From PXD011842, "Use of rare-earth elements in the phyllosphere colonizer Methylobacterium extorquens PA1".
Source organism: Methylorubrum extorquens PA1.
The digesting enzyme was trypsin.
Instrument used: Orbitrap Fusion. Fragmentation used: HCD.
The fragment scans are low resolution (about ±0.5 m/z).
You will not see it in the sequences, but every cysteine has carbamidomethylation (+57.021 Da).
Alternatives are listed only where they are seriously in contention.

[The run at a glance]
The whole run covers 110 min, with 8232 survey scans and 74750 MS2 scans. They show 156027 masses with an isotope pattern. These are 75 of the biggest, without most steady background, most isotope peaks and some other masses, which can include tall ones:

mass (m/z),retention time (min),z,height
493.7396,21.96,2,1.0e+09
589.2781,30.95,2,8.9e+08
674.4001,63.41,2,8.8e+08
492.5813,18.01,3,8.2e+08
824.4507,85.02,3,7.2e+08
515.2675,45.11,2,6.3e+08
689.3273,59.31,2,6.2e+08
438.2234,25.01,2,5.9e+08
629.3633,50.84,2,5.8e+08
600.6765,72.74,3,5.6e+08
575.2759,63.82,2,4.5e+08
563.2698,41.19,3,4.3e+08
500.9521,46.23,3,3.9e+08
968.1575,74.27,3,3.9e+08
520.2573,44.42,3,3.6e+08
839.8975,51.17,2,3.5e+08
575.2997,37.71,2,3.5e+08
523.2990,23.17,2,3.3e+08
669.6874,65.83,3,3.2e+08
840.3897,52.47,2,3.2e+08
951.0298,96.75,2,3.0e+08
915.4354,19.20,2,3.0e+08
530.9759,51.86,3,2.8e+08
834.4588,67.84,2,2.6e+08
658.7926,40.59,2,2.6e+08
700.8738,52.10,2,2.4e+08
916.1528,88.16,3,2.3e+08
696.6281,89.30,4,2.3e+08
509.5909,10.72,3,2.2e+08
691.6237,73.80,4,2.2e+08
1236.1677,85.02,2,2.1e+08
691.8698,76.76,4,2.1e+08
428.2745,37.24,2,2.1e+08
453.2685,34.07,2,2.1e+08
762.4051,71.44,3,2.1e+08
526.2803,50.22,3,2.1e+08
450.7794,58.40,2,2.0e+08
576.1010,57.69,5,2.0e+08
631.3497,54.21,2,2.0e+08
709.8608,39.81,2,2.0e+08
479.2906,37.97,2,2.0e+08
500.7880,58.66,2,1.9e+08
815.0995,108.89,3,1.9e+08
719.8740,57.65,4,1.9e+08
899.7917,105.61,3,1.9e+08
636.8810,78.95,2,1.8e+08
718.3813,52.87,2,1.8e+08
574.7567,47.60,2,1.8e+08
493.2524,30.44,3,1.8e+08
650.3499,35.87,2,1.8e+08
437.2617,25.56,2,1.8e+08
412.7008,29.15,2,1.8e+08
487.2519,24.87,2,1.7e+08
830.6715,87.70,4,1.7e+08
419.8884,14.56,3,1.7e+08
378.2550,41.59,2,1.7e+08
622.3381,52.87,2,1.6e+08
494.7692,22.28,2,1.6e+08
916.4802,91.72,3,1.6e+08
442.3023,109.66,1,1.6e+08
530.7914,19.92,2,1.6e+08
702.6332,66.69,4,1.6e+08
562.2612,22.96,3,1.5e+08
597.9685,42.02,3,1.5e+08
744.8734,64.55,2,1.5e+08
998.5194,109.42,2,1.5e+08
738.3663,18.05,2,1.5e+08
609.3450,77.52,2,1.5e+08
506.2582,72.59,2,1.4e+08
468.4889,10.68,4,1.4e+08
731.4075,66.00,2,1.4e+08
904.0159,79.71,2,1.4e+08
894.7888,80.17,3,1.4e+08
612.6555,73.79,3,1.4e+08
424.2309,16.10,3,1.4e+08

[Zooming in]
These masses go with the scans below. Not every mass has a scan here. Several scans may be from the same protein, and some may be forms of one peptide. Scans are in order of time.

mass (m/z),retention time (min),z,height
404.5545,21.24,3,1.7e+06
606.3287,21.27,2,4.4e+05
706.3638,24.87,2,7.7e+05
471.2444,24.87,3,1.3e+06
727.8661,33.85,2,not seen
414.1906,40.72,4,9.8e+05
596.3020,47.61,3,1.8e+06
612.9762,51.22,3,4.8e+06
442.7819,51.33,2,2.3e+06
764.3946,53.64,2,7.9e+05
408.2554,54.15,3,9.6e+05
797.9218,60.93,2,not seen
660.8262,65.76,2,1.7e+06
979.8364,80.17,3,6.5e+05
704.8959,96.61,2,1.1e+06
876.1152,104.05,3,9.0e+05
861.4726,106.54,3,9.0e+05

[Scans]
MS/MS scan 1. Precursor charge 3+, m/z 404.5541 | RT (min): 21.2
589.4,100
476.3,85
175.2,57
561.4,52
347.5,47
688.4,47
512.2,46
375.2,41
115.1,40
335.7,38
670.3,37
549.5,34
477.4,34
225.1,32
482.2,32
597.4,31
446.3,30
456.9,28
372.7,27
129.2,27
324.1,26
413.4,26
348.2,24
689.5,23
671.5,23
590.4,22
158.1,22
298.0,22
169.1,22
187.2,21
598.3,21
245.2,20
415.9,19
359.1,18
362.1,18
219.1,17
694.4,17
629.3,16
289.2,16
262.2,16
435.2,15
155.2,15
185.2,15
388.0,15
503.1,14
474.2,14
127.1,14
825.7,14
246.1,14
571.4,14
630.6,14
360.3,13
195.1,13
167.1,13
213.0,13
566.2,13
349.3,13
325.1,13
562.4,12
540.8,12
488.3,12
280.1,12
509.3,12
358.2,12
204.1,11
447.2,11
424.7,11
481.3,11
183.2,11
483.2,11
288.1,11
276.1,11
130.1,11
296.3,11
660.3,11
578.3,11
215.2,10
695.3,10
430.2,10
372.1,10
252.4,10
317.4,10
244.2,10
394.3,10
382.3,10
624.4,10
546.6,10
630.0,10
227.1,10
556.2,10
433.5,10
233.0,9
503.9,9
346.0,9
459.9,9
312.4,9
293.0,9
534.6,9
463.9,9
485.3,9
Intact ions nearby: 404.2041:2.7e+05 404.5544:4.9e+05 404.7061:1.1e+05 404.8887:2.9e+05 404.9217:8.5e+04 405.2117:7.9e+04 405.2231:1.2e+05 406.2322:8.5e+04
Top hit: GGGQSHVITLSR (confidence 99%)
Protein: Peptidase M3 (BK022_06555, A0A1S1P7Z5, Methylorubrum extorquens)
Marked peaks: b2+ = 115.1; y1-NH3+ = 158.1; y1+ = 175.2; y2-H2O+ = 244.2; y2-NH3+ = 245.2; y2+ = 262.2; b7++ = 312.4; y3+ = 375.2; y7++ = 413.4; y8++ = 456.9; y4+ = 476.3; y4+ isotope = 477.4; y10++ = 549.5; y5-H2O+ = 571.4; y5+ = 589.4; y5+ isotope = 590.4; y6+ = 688.4; y6+ isotope = 689.5

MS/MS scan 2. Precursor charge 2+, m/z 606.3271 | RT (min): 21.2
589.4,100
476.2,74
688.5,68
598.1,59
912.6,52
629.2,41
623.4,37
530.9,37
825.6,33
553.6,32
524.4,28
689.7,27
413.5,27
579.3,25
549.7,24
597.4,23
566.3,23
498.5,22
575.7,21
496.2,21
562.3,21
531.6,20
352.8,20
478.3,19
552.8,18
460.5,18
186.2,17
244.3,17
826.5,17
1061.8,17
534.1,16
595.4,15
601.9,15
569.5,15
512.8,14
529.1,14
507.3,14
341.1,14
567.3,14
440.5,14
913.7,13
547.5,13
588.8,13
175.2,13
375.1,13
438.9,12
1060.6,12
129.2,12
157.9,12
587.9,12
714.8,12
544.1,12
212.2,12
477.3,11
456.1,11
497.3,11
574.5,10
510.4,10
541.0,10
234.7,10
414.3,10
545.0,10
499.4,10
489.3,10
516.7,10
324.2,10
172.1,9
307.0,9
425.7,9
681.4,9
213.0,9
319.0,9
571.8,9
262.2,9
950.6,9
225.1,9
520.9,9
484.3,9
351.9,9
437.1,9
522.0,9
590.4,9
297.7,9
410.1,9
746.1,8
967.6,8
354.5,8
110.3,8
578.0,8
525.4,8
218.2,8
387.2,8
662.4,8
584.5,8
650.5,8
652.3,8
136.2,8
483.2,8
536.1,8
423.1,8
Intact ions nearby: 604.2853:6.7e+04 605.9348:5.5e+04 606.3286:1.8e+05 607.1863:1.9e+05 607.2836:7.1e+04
The same neutral mass as scan 1, at another charge and at about the same time. Shared peaks include that scan's y1+, y2+, y4+, y5+, y6+ and y7++.
Top hit: GGGQSHVITLSR (confidence 99%)
Protein: Peptidase M3 (BK022_06555, A0A1S1P7Z5, Methylorubrum extorquens)
Marked peaks: b3+ = 172.1; y1+ = 175.2; y2+ = 262.2; b5+ = 387.2; y7++ = 413.5; y4+ = 476.2; y4+ isotope = 477.3; b6-NH3+ = 507.3; y9++ = 520.9; b6+ = 524.4; b6+ isotope = 525.4; y11++ = 578.0; y5+ = 589.4; y5+ isotope = 590.4; p-H2O++ = 597.4; b7+ = 623.4; y6+ = 688.5; y6+ isotope = 689.7; y7+ = 825.6; y7+ isotope = 826.5; y8+ = 912.6; y8+ isotope = 913.7; b10+ = 950.6

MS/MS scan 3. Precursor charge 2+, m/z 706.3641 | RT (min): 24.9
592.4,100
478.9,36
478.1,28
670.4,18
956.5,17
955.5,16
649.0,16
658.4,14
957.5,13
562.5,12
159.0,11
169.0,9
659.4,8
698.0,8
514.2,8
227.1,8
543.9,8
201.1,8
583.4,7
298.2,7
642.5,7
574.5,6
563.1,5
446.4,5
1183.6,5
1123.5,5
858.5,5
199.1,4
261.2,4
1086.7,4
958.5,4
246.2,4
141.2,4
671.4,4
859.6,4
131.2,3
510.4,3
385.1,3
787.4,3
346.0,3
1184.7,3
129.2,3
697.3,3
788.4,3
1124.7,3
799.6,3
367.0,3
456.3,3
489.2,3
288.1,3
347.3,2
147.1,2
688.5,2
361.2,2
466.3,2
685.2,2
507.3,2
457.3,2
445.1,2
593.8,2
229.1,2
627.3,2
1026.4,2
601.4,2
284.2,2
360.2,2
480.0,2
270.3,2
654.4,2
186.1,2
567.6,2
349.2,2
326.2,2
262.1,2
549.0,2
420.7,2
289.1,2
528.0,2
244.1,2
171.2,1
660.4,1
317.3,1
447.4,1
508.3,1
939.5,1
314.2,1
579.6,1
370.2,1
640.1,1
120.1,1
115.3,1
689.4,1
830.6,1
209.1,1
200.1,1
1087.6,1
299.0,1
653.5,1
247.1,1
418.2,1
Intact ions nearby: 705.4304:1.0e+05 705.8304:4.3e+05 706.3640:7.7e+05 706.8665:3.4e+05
Top hit: DLPEGTEPGRGGVK (confidence 99%)
Protein: Peptidase M3 (BK022_06555, A0A1S1P7Z5, Methylorubrum extorquens)
Marked peaks: y1-H2O+ = 129.2; y1+ = 147.1; a2+ = 201.1; y2+ = 246.2; a3+ = 298.2; y10++ = 478.9; y11++ = 543.9; y12++ = 592.4; y13++ = 649.0; y7+ = 670.4; y7+ isotope = 671.4; y8+ = 799.6; y11+ = 1086.7; y11+ isotope = 1087.6; y12+ = 1183.6; y12+ isotope = 1184.7

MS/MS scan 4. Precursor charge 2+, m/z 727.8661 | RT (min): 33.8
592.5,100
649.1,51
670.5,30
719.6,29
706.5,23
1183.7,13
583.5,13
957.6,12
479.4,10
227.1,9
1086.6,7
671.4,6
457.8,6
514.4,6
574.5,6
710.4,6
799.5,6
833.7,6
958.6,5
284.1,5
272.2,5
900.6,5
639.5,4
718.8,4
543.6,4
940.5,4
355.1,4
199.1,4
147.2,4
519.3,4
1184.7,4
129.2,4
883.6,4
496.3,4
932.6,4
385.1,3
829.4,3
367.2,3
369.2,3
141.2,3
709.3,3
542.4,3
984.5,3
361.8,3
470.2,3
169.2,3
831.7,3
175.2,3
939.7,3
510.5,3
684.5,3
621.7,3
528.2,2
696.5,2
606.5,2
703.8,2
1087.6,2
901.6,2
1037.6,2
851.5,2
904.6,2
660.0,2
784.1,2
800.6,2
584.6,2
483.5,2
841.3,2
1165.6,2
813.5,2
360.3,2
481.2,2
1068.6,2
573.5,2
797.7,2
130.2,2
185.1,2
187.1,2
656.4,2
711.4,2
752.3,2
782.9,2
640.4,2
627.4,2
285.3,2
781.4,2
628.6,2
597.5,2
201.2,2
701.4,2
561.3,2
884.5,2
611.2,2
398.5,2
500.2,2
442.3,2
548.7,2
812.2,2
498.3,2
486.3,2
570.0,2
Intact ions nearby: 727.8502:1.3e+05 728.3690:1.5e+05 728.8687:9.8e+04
Relative to scan 3, this peptide measures about 43.00 Da heavier. Shared peaks include scan 3's y1+, y7+, y8+, y11+, y12+, y12++ and y13++.
Top hit: [Carbamyl]-DLPEGTEPGRGGVK (confidence 80%)
Protein: Peptidase M3 (BK022_06555, A0A1S1P7Z5, Methylorubrum extorquens), if the peptide is right
Marked peaks: y1-H2O+ = 129.2; y1+ = 147.2; b2+ = 272.2; b3+ = 369.2; a4+ = 470.2; y10++ = 479.4; y12-H2O++ = 583.5; y12++ = 592.5; y13++ = 649.1; y7+ = 670.5; y7+ isotope = 671.4; y8+ = 799.5; y8+ isotope = 800.6; y9-NH3+ = 883.6; y9-NH3+ isotope = 884.5; y9+ = 900.6; y9+ isotope = 901.6; y10-NH3+ = 940.5; y10+ = 957.6; y10+ isotope = 958.6; y11+ = 1086.6; y11+ isotope = 1087.6; y12+ = 1183.7; y12+ isotope = 1184.7

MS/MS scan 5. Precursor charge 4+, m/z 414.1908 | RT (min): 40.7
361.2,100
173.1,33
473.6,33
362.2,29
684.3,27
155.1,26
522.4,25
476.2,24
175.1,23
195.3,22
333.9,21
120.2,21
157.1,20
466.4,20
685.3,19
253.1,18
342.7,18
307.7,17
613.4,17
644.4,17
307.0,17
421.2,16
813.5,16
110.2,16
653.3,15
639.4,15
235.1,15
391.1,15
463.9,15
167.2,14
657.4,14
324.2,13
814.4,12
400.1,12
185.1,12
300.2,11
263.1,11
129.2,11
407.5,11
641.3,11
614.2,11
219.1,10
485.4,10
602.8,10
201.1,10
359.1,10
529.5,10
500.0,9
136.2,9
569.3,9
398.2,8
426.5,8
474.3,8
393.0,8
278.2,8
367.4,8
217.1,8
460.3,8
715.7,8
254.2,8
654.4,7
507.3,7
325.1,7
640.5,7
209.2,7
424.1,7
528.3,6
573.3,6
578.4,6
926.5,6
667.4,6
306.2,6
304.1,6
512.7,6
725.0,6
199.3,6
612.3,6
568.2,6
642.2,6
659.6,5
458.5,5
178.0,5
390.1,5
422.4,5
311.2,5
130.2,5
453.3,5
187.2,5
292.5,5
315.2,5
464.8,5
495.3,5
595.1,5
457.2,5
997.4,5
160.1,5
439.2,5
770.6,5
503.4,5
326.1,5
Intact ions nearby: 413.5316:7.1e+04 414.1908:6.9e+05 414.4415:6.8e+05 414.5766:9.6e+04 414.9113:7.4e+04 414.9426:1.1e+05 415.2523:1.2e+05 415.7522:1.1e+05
Top hit: AEGHDFALEAHDWR (confidence 99%)
Protein: Peptidase M3 (BK022_06555, A0A1S1P7Z5, Methylorubrum extorquens)
Marked peaks: Imm-H = 110.2; y1-H2O+ = 157.1; a2+ = 173.1; y1+ = 175.1; b2+ = 201.1; y5++ = 342.7; y2+ = 361.2; y2+ isotope = 362.2; b8++ = 421.2; y7++ = 463.9; y3+ = 476.2; y4+ = 613.4; b6+ = 657.4; y5+ = 684.3; y6+ = 813.5; y7+ = 926.5; y8+ = 997.4

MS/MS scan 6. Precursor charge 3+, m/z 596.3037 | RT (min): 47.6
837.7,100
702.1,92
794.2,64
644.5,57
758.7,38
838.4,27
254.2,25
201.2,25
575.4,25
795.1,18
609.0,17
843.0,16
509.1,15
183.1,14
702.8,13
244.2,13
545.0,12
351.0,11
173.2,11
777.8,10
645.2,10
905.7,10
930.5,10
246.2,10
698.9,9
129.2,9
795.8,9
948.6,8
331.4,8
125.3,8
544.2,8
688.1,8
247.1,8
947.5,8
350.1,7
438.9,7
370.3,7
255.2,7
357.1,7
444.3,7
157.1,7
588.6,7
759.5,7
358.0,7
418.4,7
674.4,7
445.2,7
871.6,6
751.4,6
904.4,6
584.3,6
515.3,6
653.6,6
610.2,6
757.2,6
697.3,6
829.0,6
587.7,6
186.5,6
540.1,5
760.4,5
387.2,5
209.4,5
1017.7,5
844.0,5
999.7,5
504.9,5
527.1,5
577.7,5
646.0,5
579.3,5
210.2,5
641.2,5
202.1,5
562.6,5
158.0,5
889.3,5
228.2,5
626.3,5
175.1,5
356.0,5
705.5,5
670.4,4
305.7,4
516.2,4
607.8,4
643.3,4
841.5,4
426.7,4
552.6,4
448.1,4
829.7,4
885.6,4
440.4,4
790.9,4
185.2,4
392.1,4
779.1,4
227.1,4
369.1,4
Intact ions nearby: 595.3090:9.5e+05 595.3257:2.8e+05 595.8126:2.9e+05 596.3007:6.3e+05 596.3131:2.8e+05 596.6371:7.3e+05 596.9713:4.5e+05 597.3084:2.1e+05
Top hit: LSAIDAEAEGLGAEERR (confidence 99%)
Protein: Peptidase M3 (BK022_06555, A0A1S1P7Z5, Methylorubrum extorquens)
Marked peaks: a2+ = 173.2; y1+ = 175.1; b2-H2O+ = 183.1; b2+ = 201.2; a3+ = 244.2; b3-H2O+ = 254.2; y2+ = 331.4; y9++ = 509.1; y11++ = 609.0; y12++ = 644.5; y13++ = 702.1; y14++ = 758.7; y15++ = 794.2; y16++ = 837.7

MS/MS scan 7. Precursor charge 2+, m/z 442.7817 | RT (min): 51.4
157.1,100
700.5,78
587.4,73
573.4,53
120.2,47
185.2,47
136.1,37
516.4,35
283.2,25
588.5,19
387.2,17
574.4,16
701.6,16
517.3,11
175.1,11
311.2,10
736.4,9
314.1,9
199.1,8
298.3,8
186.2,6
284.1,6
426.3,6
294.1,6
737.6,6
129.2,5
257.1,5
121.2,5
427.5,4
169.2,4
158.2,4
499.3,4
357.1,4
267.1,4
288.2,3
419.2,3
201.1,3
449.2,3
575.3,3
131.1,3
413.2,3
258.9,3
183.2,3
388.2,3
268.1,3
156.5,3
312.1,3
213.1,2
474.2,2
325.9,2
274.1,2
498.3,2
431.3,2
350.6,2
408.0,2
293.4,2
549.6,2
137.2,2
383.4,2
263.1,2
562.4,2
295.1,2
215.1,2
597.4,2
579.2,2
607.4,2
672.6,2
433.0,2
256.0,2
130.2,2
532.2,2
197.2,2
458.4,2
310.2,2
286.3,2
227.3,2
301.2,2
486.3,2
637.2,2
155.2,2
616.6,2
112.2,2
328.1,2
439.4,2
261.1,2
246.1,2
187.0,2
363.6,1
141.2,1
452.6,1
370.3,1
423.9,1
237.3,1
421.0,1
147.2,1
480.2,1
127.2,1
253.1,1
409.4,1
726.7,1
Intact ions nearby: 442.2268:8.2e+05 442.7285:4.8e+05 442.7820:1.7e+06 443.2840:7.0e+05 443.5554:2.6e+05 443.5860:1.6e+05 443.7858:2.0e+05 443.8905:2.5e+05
Top hit: AIIAEIVR (confidence 99%)
Protein: Peptidase M3 (BK022_06555, A0A1S1P7Z5, Methylorubrum extorquens)
Marked peaks: a2+ or y1-H2O+ = 157.1; y1+ = 175.1; b2+ = 185.2; b3+ = 298.3; y3+ = 387.2; y3+ isotope = 388.2; y4-NH3+ = 499.3; y4+ = 516.4; y4+ isotope = 517.3; y5+ = 587.4; y5+ isotope = 588.5; y6+ = 700.5; y6+ isotope = 701.6

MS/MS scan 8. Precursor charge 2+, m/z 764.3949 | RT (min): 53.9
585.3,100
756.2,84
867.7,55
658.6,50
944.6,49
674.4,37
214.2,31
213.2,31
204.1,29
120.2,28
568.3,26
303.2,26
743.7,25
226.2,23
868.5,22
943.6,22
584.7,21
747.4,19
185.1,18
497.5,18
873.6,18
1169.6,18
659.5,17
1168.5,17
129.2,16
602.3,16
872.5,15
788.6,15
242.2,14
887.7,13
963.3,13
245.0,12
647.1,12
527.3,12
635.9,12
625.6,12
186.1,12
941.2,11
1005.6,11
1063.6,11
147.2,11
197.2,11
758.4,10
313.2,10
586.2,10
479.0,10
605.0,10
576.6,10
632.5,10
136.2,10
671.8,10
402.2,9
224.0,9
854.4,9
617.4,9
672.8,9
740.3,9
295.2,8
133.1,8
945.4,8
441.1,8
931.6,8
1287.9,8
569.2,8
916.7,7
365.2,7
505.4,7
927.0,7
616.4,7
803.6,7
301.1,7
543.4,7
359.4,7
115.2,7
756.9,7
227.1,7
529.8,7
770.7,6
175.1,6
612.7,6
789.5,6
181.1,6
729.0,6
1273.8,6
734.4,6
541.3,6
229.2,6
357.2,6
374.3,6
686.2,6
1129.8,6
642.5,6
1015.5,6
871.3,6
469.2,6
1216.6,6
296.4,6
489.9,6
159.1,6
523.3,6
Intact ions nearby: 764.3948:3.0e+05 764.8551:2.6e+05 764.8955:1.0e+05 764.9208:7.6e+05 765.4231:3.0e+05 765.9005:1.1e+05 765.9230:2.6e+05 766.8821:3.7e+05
Top hit: LVFPQAEAEAAPER (confidence 98%)
Protein: 7-carboxy-7-deazaguanine synthase (queE, A0A2N9AW08, Methylorubrum extorquens)
Marked peaks: y1+ = 175.1; a2+ = 185.1; b2+ = 213.2; y5+ = 543.4; b5-NH3+ = 568.3; b5-NH3+ isotope = 569.2; b5+ = 585.3; b5+ isotope = 586.2; y12++ = 658.6; p-NH3++ = 756.2; y8+ = 872.5; y9+ = 943.6; y11+ = 1168.5

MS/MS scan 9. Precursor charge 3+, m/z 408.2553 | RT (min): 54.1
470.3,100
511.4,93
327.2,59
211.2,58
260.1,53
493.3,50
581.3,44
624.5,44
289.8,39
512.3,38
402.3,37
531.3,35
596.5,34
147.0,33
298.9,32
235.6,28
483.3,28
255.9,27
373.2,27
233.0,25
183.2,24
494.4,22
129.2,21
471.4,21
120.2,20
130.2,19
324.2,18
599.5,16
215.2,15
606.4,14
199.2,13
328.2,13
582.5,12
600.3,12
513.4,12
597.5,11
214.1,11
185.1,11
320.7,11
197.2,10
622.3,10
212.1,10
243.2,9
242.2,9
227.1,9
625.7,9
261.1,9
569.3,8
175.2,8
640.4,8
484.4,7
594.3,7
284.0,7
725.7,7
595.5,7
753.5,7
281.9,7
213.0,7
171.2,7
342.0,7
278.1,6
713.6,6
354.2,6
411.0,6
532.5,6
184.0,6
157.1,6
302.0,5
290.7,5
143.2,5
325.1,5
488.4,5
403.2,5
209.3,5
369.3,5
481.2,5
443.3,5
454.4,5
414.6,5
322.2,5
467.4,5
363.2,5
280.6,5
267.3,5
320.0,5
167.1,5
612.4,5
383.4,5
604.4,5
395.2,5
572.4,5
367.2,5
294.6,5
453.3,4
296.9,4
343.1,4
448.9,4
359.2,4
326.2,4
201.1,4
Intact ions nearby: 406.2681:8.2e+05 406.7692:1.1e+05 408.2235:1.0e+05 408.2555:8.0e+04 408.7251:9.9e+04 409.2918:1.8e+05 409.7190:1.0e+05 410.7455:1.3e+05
Top hit: GRLPSIEPLLK (confidence 99%)
Protein: Peptidase M3 (BK022_06555, A0A1S1P7Z5, Methylorubrum extorquens)
Marked peaks: y1-H2O+ = 129.2; y1+ = 147.0; b2+ = 214.1; y4++ = 235.6; y2-H2O+ = 242.2; y2-NH3+ = 243.2; y2+ = 260.1; b3+ = 327.2; y3+ = 373.2; p-H2O+++ = 402.3; y4+ = 470.3; y4+ isotope = 471.4; b5+ = 511.4; b5+ isotope = 512.3; y5+ = 599.5; b6+ = 624.5; b6+ isotope = 625.7; b7+ = 753.5

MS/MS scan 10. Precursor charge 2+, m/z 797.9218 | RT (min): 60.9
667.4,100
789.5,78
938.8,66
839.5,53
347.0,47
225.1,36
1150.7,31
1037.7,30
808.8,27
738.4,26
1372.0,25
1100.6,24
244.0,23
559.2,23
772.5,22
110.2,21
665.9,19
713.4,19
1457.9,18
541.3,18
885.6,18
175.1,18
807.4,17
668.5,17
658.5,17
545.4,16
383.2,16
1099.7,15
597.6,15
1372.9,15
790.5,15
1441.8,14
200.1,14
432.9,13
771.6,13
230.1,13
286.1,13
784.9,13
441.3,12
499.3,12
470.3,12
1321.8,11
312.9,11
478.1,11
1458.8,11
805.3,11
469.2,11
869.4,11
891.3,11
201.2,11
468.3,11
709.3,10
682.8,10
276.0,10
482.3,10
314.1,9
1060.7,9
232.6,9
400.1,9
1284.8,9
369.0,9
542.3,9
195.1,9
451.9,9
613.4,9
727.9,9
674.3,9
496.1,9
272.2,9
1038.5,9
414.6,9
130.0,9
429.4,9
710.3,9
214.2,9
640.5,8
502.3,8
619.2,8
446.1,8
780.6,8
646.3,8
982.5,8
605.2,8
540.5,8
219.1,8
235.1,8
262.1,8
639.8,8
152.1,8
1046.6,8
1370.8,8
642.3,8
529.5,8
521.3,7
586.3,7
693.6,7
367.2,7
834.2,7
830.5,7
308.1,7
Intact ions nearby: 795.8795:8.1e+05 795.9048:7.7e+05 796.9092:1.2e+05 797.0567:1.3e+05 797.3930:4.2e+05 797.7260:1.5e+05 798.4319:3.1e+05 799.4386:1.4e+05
Top hit: HSSAITLNPELWAR (confidence 99%)
Protein: Peptidase M3 (BK022_06555, A0A1S1P7Z5, Methylorubrum extorquens)
Marked peaks: y1+ = 175.1; b2+ = 225.1; b4+ = 383.2; a5+ = 468.3; y4+ = 545.4; y11++ = 642.3; y5+ = 674.3; y6+ = 771.6; b8-NH3+ = 807.4; y7+ = 885.6; y9+ = 1099.7; y12+ = 1370.8; y13+ = 1457.9; y13+ isotope = 1458.8

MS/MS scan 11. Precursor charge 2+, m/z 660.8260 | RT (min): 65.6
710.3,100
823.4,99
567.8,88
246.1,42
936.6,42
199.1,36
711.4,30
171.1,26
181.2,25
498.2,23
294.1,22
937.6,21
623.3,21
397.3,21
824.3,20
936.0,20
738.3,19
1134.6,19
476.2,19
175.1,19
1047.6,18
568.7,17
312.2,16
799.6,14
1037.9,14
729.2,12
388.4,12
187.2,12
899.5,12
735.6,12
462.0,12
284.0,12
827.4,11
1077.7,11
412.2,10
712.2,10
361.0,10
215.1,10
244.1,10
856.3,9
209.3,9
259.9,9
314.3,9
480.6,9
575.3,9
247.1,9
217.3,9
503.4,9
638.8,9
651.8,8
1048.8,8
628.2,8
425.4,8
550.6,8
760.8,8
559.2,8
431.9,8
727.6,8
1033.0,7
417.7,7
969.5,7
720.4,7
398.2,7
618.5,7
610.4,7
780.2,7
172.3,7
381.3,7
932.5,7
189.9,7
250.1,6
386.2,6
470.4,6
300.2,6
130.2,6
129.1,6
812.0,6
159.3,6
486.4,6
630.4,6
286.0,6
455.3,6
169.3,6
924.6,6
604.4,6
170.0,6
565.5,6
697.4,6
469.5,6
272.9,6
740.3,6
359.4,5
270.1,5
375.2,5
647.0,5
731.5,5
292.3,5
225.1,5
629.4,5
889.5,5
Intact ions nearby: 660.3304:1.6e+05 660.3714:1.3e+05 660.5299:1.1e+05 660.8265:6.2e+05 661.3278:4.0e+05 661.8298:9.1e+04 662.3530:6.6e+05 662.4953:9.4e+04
Top hit: GEPTLLSFDDAR (confidence 99%)
Protein: Peptidase M3 (BK022_06555, A0A1S1P7Z5, Methylorubrum extorquens)
Marked peaks: y1+ = 175.1; b2+ = 187.2; y2+ = 246.1; b3+ = 284.0; y3+ = 361.0; y7++ = 412.2; a5+ = 470.4; y4+ = 476.2; b5+ = 498.2; y10++ = 567.8; y5+ = 623.3; p-H2O++ = 651.8; y6+ = 710.3; y6+ isotope = 711.4; y7+ = 823.4; y7+ isotope = 824.3; b8-H2O+ = 827.4; a9+ = 932.5; y8+ = 936.6; y8+ isotope = 937.6; y10+ = 1134.6

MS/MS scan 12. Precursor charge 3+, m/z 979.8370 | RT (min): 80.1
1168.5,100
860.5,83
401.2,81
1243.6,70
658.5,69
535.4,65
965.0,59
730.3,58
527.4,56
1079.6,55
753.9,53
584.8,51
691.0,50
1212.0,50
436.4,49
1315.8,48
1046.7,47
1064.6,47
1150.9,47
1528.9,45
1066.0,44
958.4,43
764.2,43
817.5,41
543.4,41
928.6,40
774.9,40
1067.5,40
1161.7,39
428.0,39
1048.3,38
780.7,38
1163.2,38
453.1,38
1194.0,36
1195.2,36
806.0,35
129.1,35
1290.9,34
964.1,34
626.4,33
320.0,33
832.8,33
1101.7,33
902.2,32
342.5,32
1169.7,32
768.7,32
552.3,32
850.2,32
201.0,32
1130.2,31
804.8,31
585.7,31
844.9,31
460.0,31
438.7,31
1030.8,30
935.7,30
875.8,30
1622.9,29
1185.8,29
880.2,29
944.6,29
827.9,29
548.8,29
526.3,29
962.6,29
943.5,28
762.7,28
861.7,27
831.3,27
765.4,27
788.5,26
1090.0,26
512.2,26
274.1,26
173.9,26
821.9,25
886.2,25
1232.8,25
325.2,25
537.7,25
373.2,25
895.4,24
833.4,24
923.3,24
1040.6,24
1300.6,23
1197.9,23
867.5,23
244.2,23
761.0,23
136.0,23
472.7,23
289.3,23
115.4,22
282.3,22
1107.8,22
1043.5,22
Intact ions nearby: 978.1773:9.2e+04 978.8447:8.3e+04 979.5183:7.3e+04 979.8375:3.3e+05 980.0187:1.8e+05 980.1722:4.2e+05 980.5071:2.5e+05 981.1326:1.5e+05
Against scan 8, this peptide measures about 1409.71 Da heavier. Shared peaks include that scan's y5+, y9+, y11+ and y12++. Shifted by that mass: that scan's b2+ to 1622.9 (b16+ here).
Top hit: AGNPLVQTSGDELKLVFPQAEAEAAPER (confidence 99%)
Protein: 7-carboxy-7-deazaguanine synthase (queE, A0A2N9AW08, Methylorubrum extorquens)
Marked peaks: b2+ = 129.1; y3+ = 401.2; b5+ = 453.1; y5-NH3+ = 526.3; y5+ = 543.4; b6+ = 552.3; y12++ = 658.5; y19+++ = 691.0; b15++ = 762.7; y9+ = 943.5; b11+ = 1040.6; y11+ = 1168.5; y11+ isotope = 1169.7; y22++ = 1194.0; y23++ = 1243.6; y12+ = 1315.8; b16+ = 1622.9

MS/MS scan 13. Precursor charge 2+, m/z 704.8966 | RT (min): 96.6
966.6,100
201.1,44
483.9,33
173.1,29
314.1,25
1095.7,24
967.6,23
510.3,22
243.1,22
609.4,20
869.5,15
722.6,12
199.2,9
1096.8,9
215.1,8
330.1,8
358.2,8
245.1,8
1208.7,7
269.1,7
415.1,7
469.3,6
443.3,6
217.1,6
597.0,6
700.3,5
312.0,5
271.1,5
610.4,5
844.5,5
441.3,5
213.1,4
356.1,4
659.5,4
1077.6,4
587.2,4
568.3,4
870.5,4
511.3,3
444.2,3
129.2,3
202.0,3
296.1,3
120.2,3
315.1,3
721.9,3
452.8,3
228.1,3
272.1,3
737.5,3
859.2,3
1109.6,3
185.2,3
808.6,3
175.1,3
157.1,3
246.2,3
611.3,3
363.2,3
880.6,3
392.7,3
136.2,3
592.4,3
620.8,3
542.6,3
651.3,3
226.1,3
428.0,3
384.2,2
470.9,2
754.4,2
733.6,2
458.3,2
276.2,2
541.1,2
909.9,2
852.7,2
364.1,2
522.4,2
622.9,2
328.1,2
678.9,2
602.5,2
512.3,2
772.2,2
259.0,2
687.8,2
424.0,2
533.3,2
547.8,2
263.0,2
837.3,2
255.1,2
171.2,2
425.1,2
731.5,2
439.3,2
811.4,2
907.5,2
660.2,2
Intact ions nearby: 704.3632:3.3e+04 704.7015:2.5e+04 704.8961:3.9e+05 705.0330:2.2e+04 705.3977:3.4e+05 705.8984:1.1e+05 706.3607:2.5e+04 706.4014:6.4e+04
Top hit: SLIEPFLVFSTR (confidence 99%)
Protein: Peptidase M3 (BK022_06555, A0A1S1P7Z5, Methylorubrum extorquens)
Marked peaks: Imm-F = 120.2; a2+ = 173.1; y1+ = 175.1; b2+ = 201.1; y2+ = 276.2; b3+ = 314.1; y3+ = 363.2; b4+ = 443.3; y8++ = 483.9; y4+ = 510.3; y4+ isotope = 511.3; b5-H2O+ = 522.4; y5-NH3+ = 592.4; y5+ = 609.4; y5+ isotope = 610.4; y6+ = 722.6; y7+ = 869.5; y7+ isotope = 870.5; y8+ = 966.6; y8+ isotope = 967.6; y9-H2O+ = 1077.6; y9+ = 1095.7; y9+ isotope = 1096.8; y10+ = 1208.7

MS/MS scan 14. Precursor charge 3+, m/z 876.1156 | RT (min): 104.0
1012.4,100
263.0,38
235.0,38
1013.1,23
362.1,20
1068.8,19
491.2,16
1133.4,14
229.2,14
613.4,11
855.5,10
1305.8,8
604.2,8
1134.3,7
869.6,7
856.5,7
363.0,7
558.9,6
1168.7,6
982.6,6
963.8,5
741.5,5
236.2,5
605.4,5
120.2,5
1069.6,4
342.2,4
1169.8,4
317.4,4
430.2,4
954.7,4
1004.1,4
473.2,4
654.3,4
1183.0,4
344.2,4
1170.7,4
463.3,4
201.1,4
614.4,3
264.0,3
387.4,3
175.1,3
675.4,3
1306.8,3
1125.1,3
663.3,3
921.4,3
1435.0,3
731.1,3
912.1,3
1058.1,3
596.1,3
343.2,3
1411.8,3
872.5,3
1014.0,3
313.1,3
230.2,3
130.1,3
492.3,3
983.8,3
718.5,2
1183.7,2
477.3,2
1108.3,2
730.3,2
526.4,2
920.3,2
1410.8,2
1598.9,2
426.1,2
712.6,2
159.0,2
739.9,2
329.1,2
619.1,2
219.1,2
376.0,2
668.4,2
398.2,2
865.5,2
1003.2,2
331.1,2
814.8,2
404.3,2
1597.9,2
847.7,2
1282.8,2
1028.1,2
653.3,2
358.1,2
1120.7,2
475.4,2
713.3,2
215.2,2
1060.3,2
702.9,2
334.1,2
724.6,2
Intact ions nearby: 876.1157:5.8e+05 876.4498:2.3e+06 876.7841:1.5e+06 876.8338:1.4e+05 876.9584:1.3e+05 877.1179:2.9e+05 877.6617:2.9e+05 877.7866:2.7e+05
Top hit: DFVELPSQLYEHWLQQPEVLR (confidence 99%)
Protein: a variant or close relative of Peptidase M3 (BK022_06555, A0A1S1P7Z5, Methylorubrum extorquens)
Marked peaks: Imm-F = 120.2; y1+ = 175.1; a2+ = 235.0; b2+ = 263.0; b3-H2O+ = 344.2; b3+ = 362.1; b3+ isotope = 363.0; y3+ = 387.4; b4+ = 491.2; b4+ isotope = 492.3; b5+ = 604.2; y5+ = 613.4; y5+ isotope = 614.4; y6+ = 741.5; y7+ = 869.6; y14++ = 920.3; y8+ = 982.6; y8+ isotope = 983.8; y16++ = 1012.4; y17++ = 1068.8; y18++ = 1133.4; y9+ = 1168.7; y9+ isotope = 1169.8; y10+ = 1305.8; y10+ isotope = 1306.8; y12+ = 1597.9; y12+ isotope = 1598.9

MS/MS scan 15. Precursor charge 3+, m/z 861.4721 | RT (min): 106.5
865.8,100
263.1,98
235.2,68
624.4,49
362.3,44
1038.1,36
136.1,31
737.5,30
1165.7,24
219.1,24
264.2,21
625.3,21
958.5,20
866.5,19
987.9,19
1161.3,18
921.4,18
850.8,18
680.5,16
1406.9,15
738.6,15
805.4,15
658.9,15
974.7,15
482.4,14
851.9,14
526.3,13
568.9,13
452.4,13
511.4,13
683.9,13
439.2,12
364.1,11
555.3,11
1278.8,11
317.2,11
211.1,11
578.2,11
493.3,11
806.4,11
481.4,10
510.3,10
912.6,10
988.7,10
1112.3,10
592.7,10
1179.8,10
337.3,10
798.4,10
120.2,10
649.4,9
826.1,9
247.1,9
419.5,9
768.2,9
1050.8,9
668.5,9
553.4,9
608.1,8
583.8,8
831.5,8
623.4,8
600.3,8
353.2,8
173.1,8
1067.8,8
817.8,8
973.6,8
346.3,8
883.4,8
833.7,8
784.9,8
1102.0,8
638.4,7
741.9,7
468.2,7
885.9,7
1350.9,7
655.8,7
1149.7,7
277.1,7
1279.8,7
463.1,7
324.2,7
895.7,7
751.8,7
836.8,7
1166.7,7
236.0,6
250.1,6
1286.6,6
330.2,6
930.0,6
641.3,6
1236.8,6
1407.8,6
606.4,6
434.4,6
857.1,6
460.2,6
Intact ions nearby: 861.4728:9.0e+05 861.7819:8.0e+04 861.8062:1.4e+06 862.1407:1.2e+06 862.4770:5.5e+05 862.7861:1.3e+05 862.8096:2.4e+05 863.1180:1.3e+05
Top hit: YVVFTGGEPLLQLDEALIAAVHAR (confidence 99%)
Protein: 7-carboxy-7-deazaguanine synthase (queE, A0A2N9AW08, Methylorubrum extorquens)
Marked peaks: Imm-F = 120.2; Imm-Y = 136.1; a2+ = 235.2; b2+ = 263.1; b3+ = 362.3; y4+ = 482.4; y5+ = 553.4; y6-H2O+ = 606.4; y6+ = 624.4; y6+ isotope = 625.3; b6-H2O+ = 649.4; y7+ = 737.5; y7+ isotope = 738.6; b15++ = 831.5; y16++ = 865.8; y17++ = 930.0; y18++ = 958.5; y10+ = 1050.8; y11+ = 1165.7; y11+ isotope = 1166.7; y12+ = 1278.8; y12+ isotope = 1279.8; y13+ = 1406.9; y13+ isotope = 1407.8

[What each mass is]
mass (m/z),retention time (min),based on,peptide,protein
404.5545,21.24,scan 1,GGGQSHVITLSR,Peptidase M3 (A0A1S1P7Z5)
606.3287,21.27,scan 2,GGGQSHVITLSR,Peptidase M3 (A0A1S1P7Z5)
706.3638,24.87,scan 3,DLPEGTEPGRGGVK,Peptidase M3 (A0A1S1P7Z5)
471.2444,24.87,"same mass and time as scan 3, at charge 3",DLPEGTEPGRGGVK,Peptidase M3 (A0A1S1P7Z5)
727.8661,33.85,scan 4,[Carbamyl]-DLPEGTEPGRGGVK (uncertain),"Peptidase M3 (A0A1S1P7Z5), if the peptide is right"
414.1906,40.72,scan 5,AEGHDFALEAHDWR,Peptidase M3 (A0A1S1P7Z5)
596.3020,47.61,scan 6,LSAIDAEAEGLGAEERR,Peptidase M3 (A0A1S1P7Z5)
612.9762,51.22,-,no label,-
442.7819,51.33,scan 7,AIIAEIVR,Peptidase M3 (A0A1S1P7Z5)
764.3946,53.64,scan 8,LVFPQAEAEAAPER,queE
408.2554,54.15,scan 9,GRLPSIEPLLK,Peptidase M3 (A0A1S1P7Z5)
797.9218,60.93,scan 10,HSSAITLNPELWAR,Peptidase M3 (A0A1S1P7Z5)
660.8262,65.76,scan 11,GEPTLLSFDDAR,Peptidase M3 (A0A1S1P7Z5)
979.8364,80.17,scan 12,AGNPLVQTSGDELKLVFPQAEAEAAPER,queE
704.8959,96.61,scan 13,SLIEPFLVFSTR,Peptidase M3 (A0A1S1P7Z5)
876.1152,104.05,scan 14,DFVELPSQLYEHWLQQPEVLR,a variant or close relative of Peptidase M3 (A0A1S1P7Z5)
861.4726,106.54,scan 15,YVVFTGGEPLLQLDEALIAAVHAR,queE

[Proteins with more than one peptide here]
- Scans 1, 2, 3, 5, 6, 7, 9, 10, 11, 13 and 14: 10 peptides of Peptidase M3 (BK022_06555, A0A1S1P7Z5, Methylorubrum extorquens) or of its close relatives. Scan 4 may belong here too.
- Scans 8, 12 and 15: 3 peptides of 7-carboxy-7-deazaguanine synthase (queE, A0A2N9AW08, Methylorubrum extorquens). These scans cover residues 86-109 and 136-163 of its 212 residues.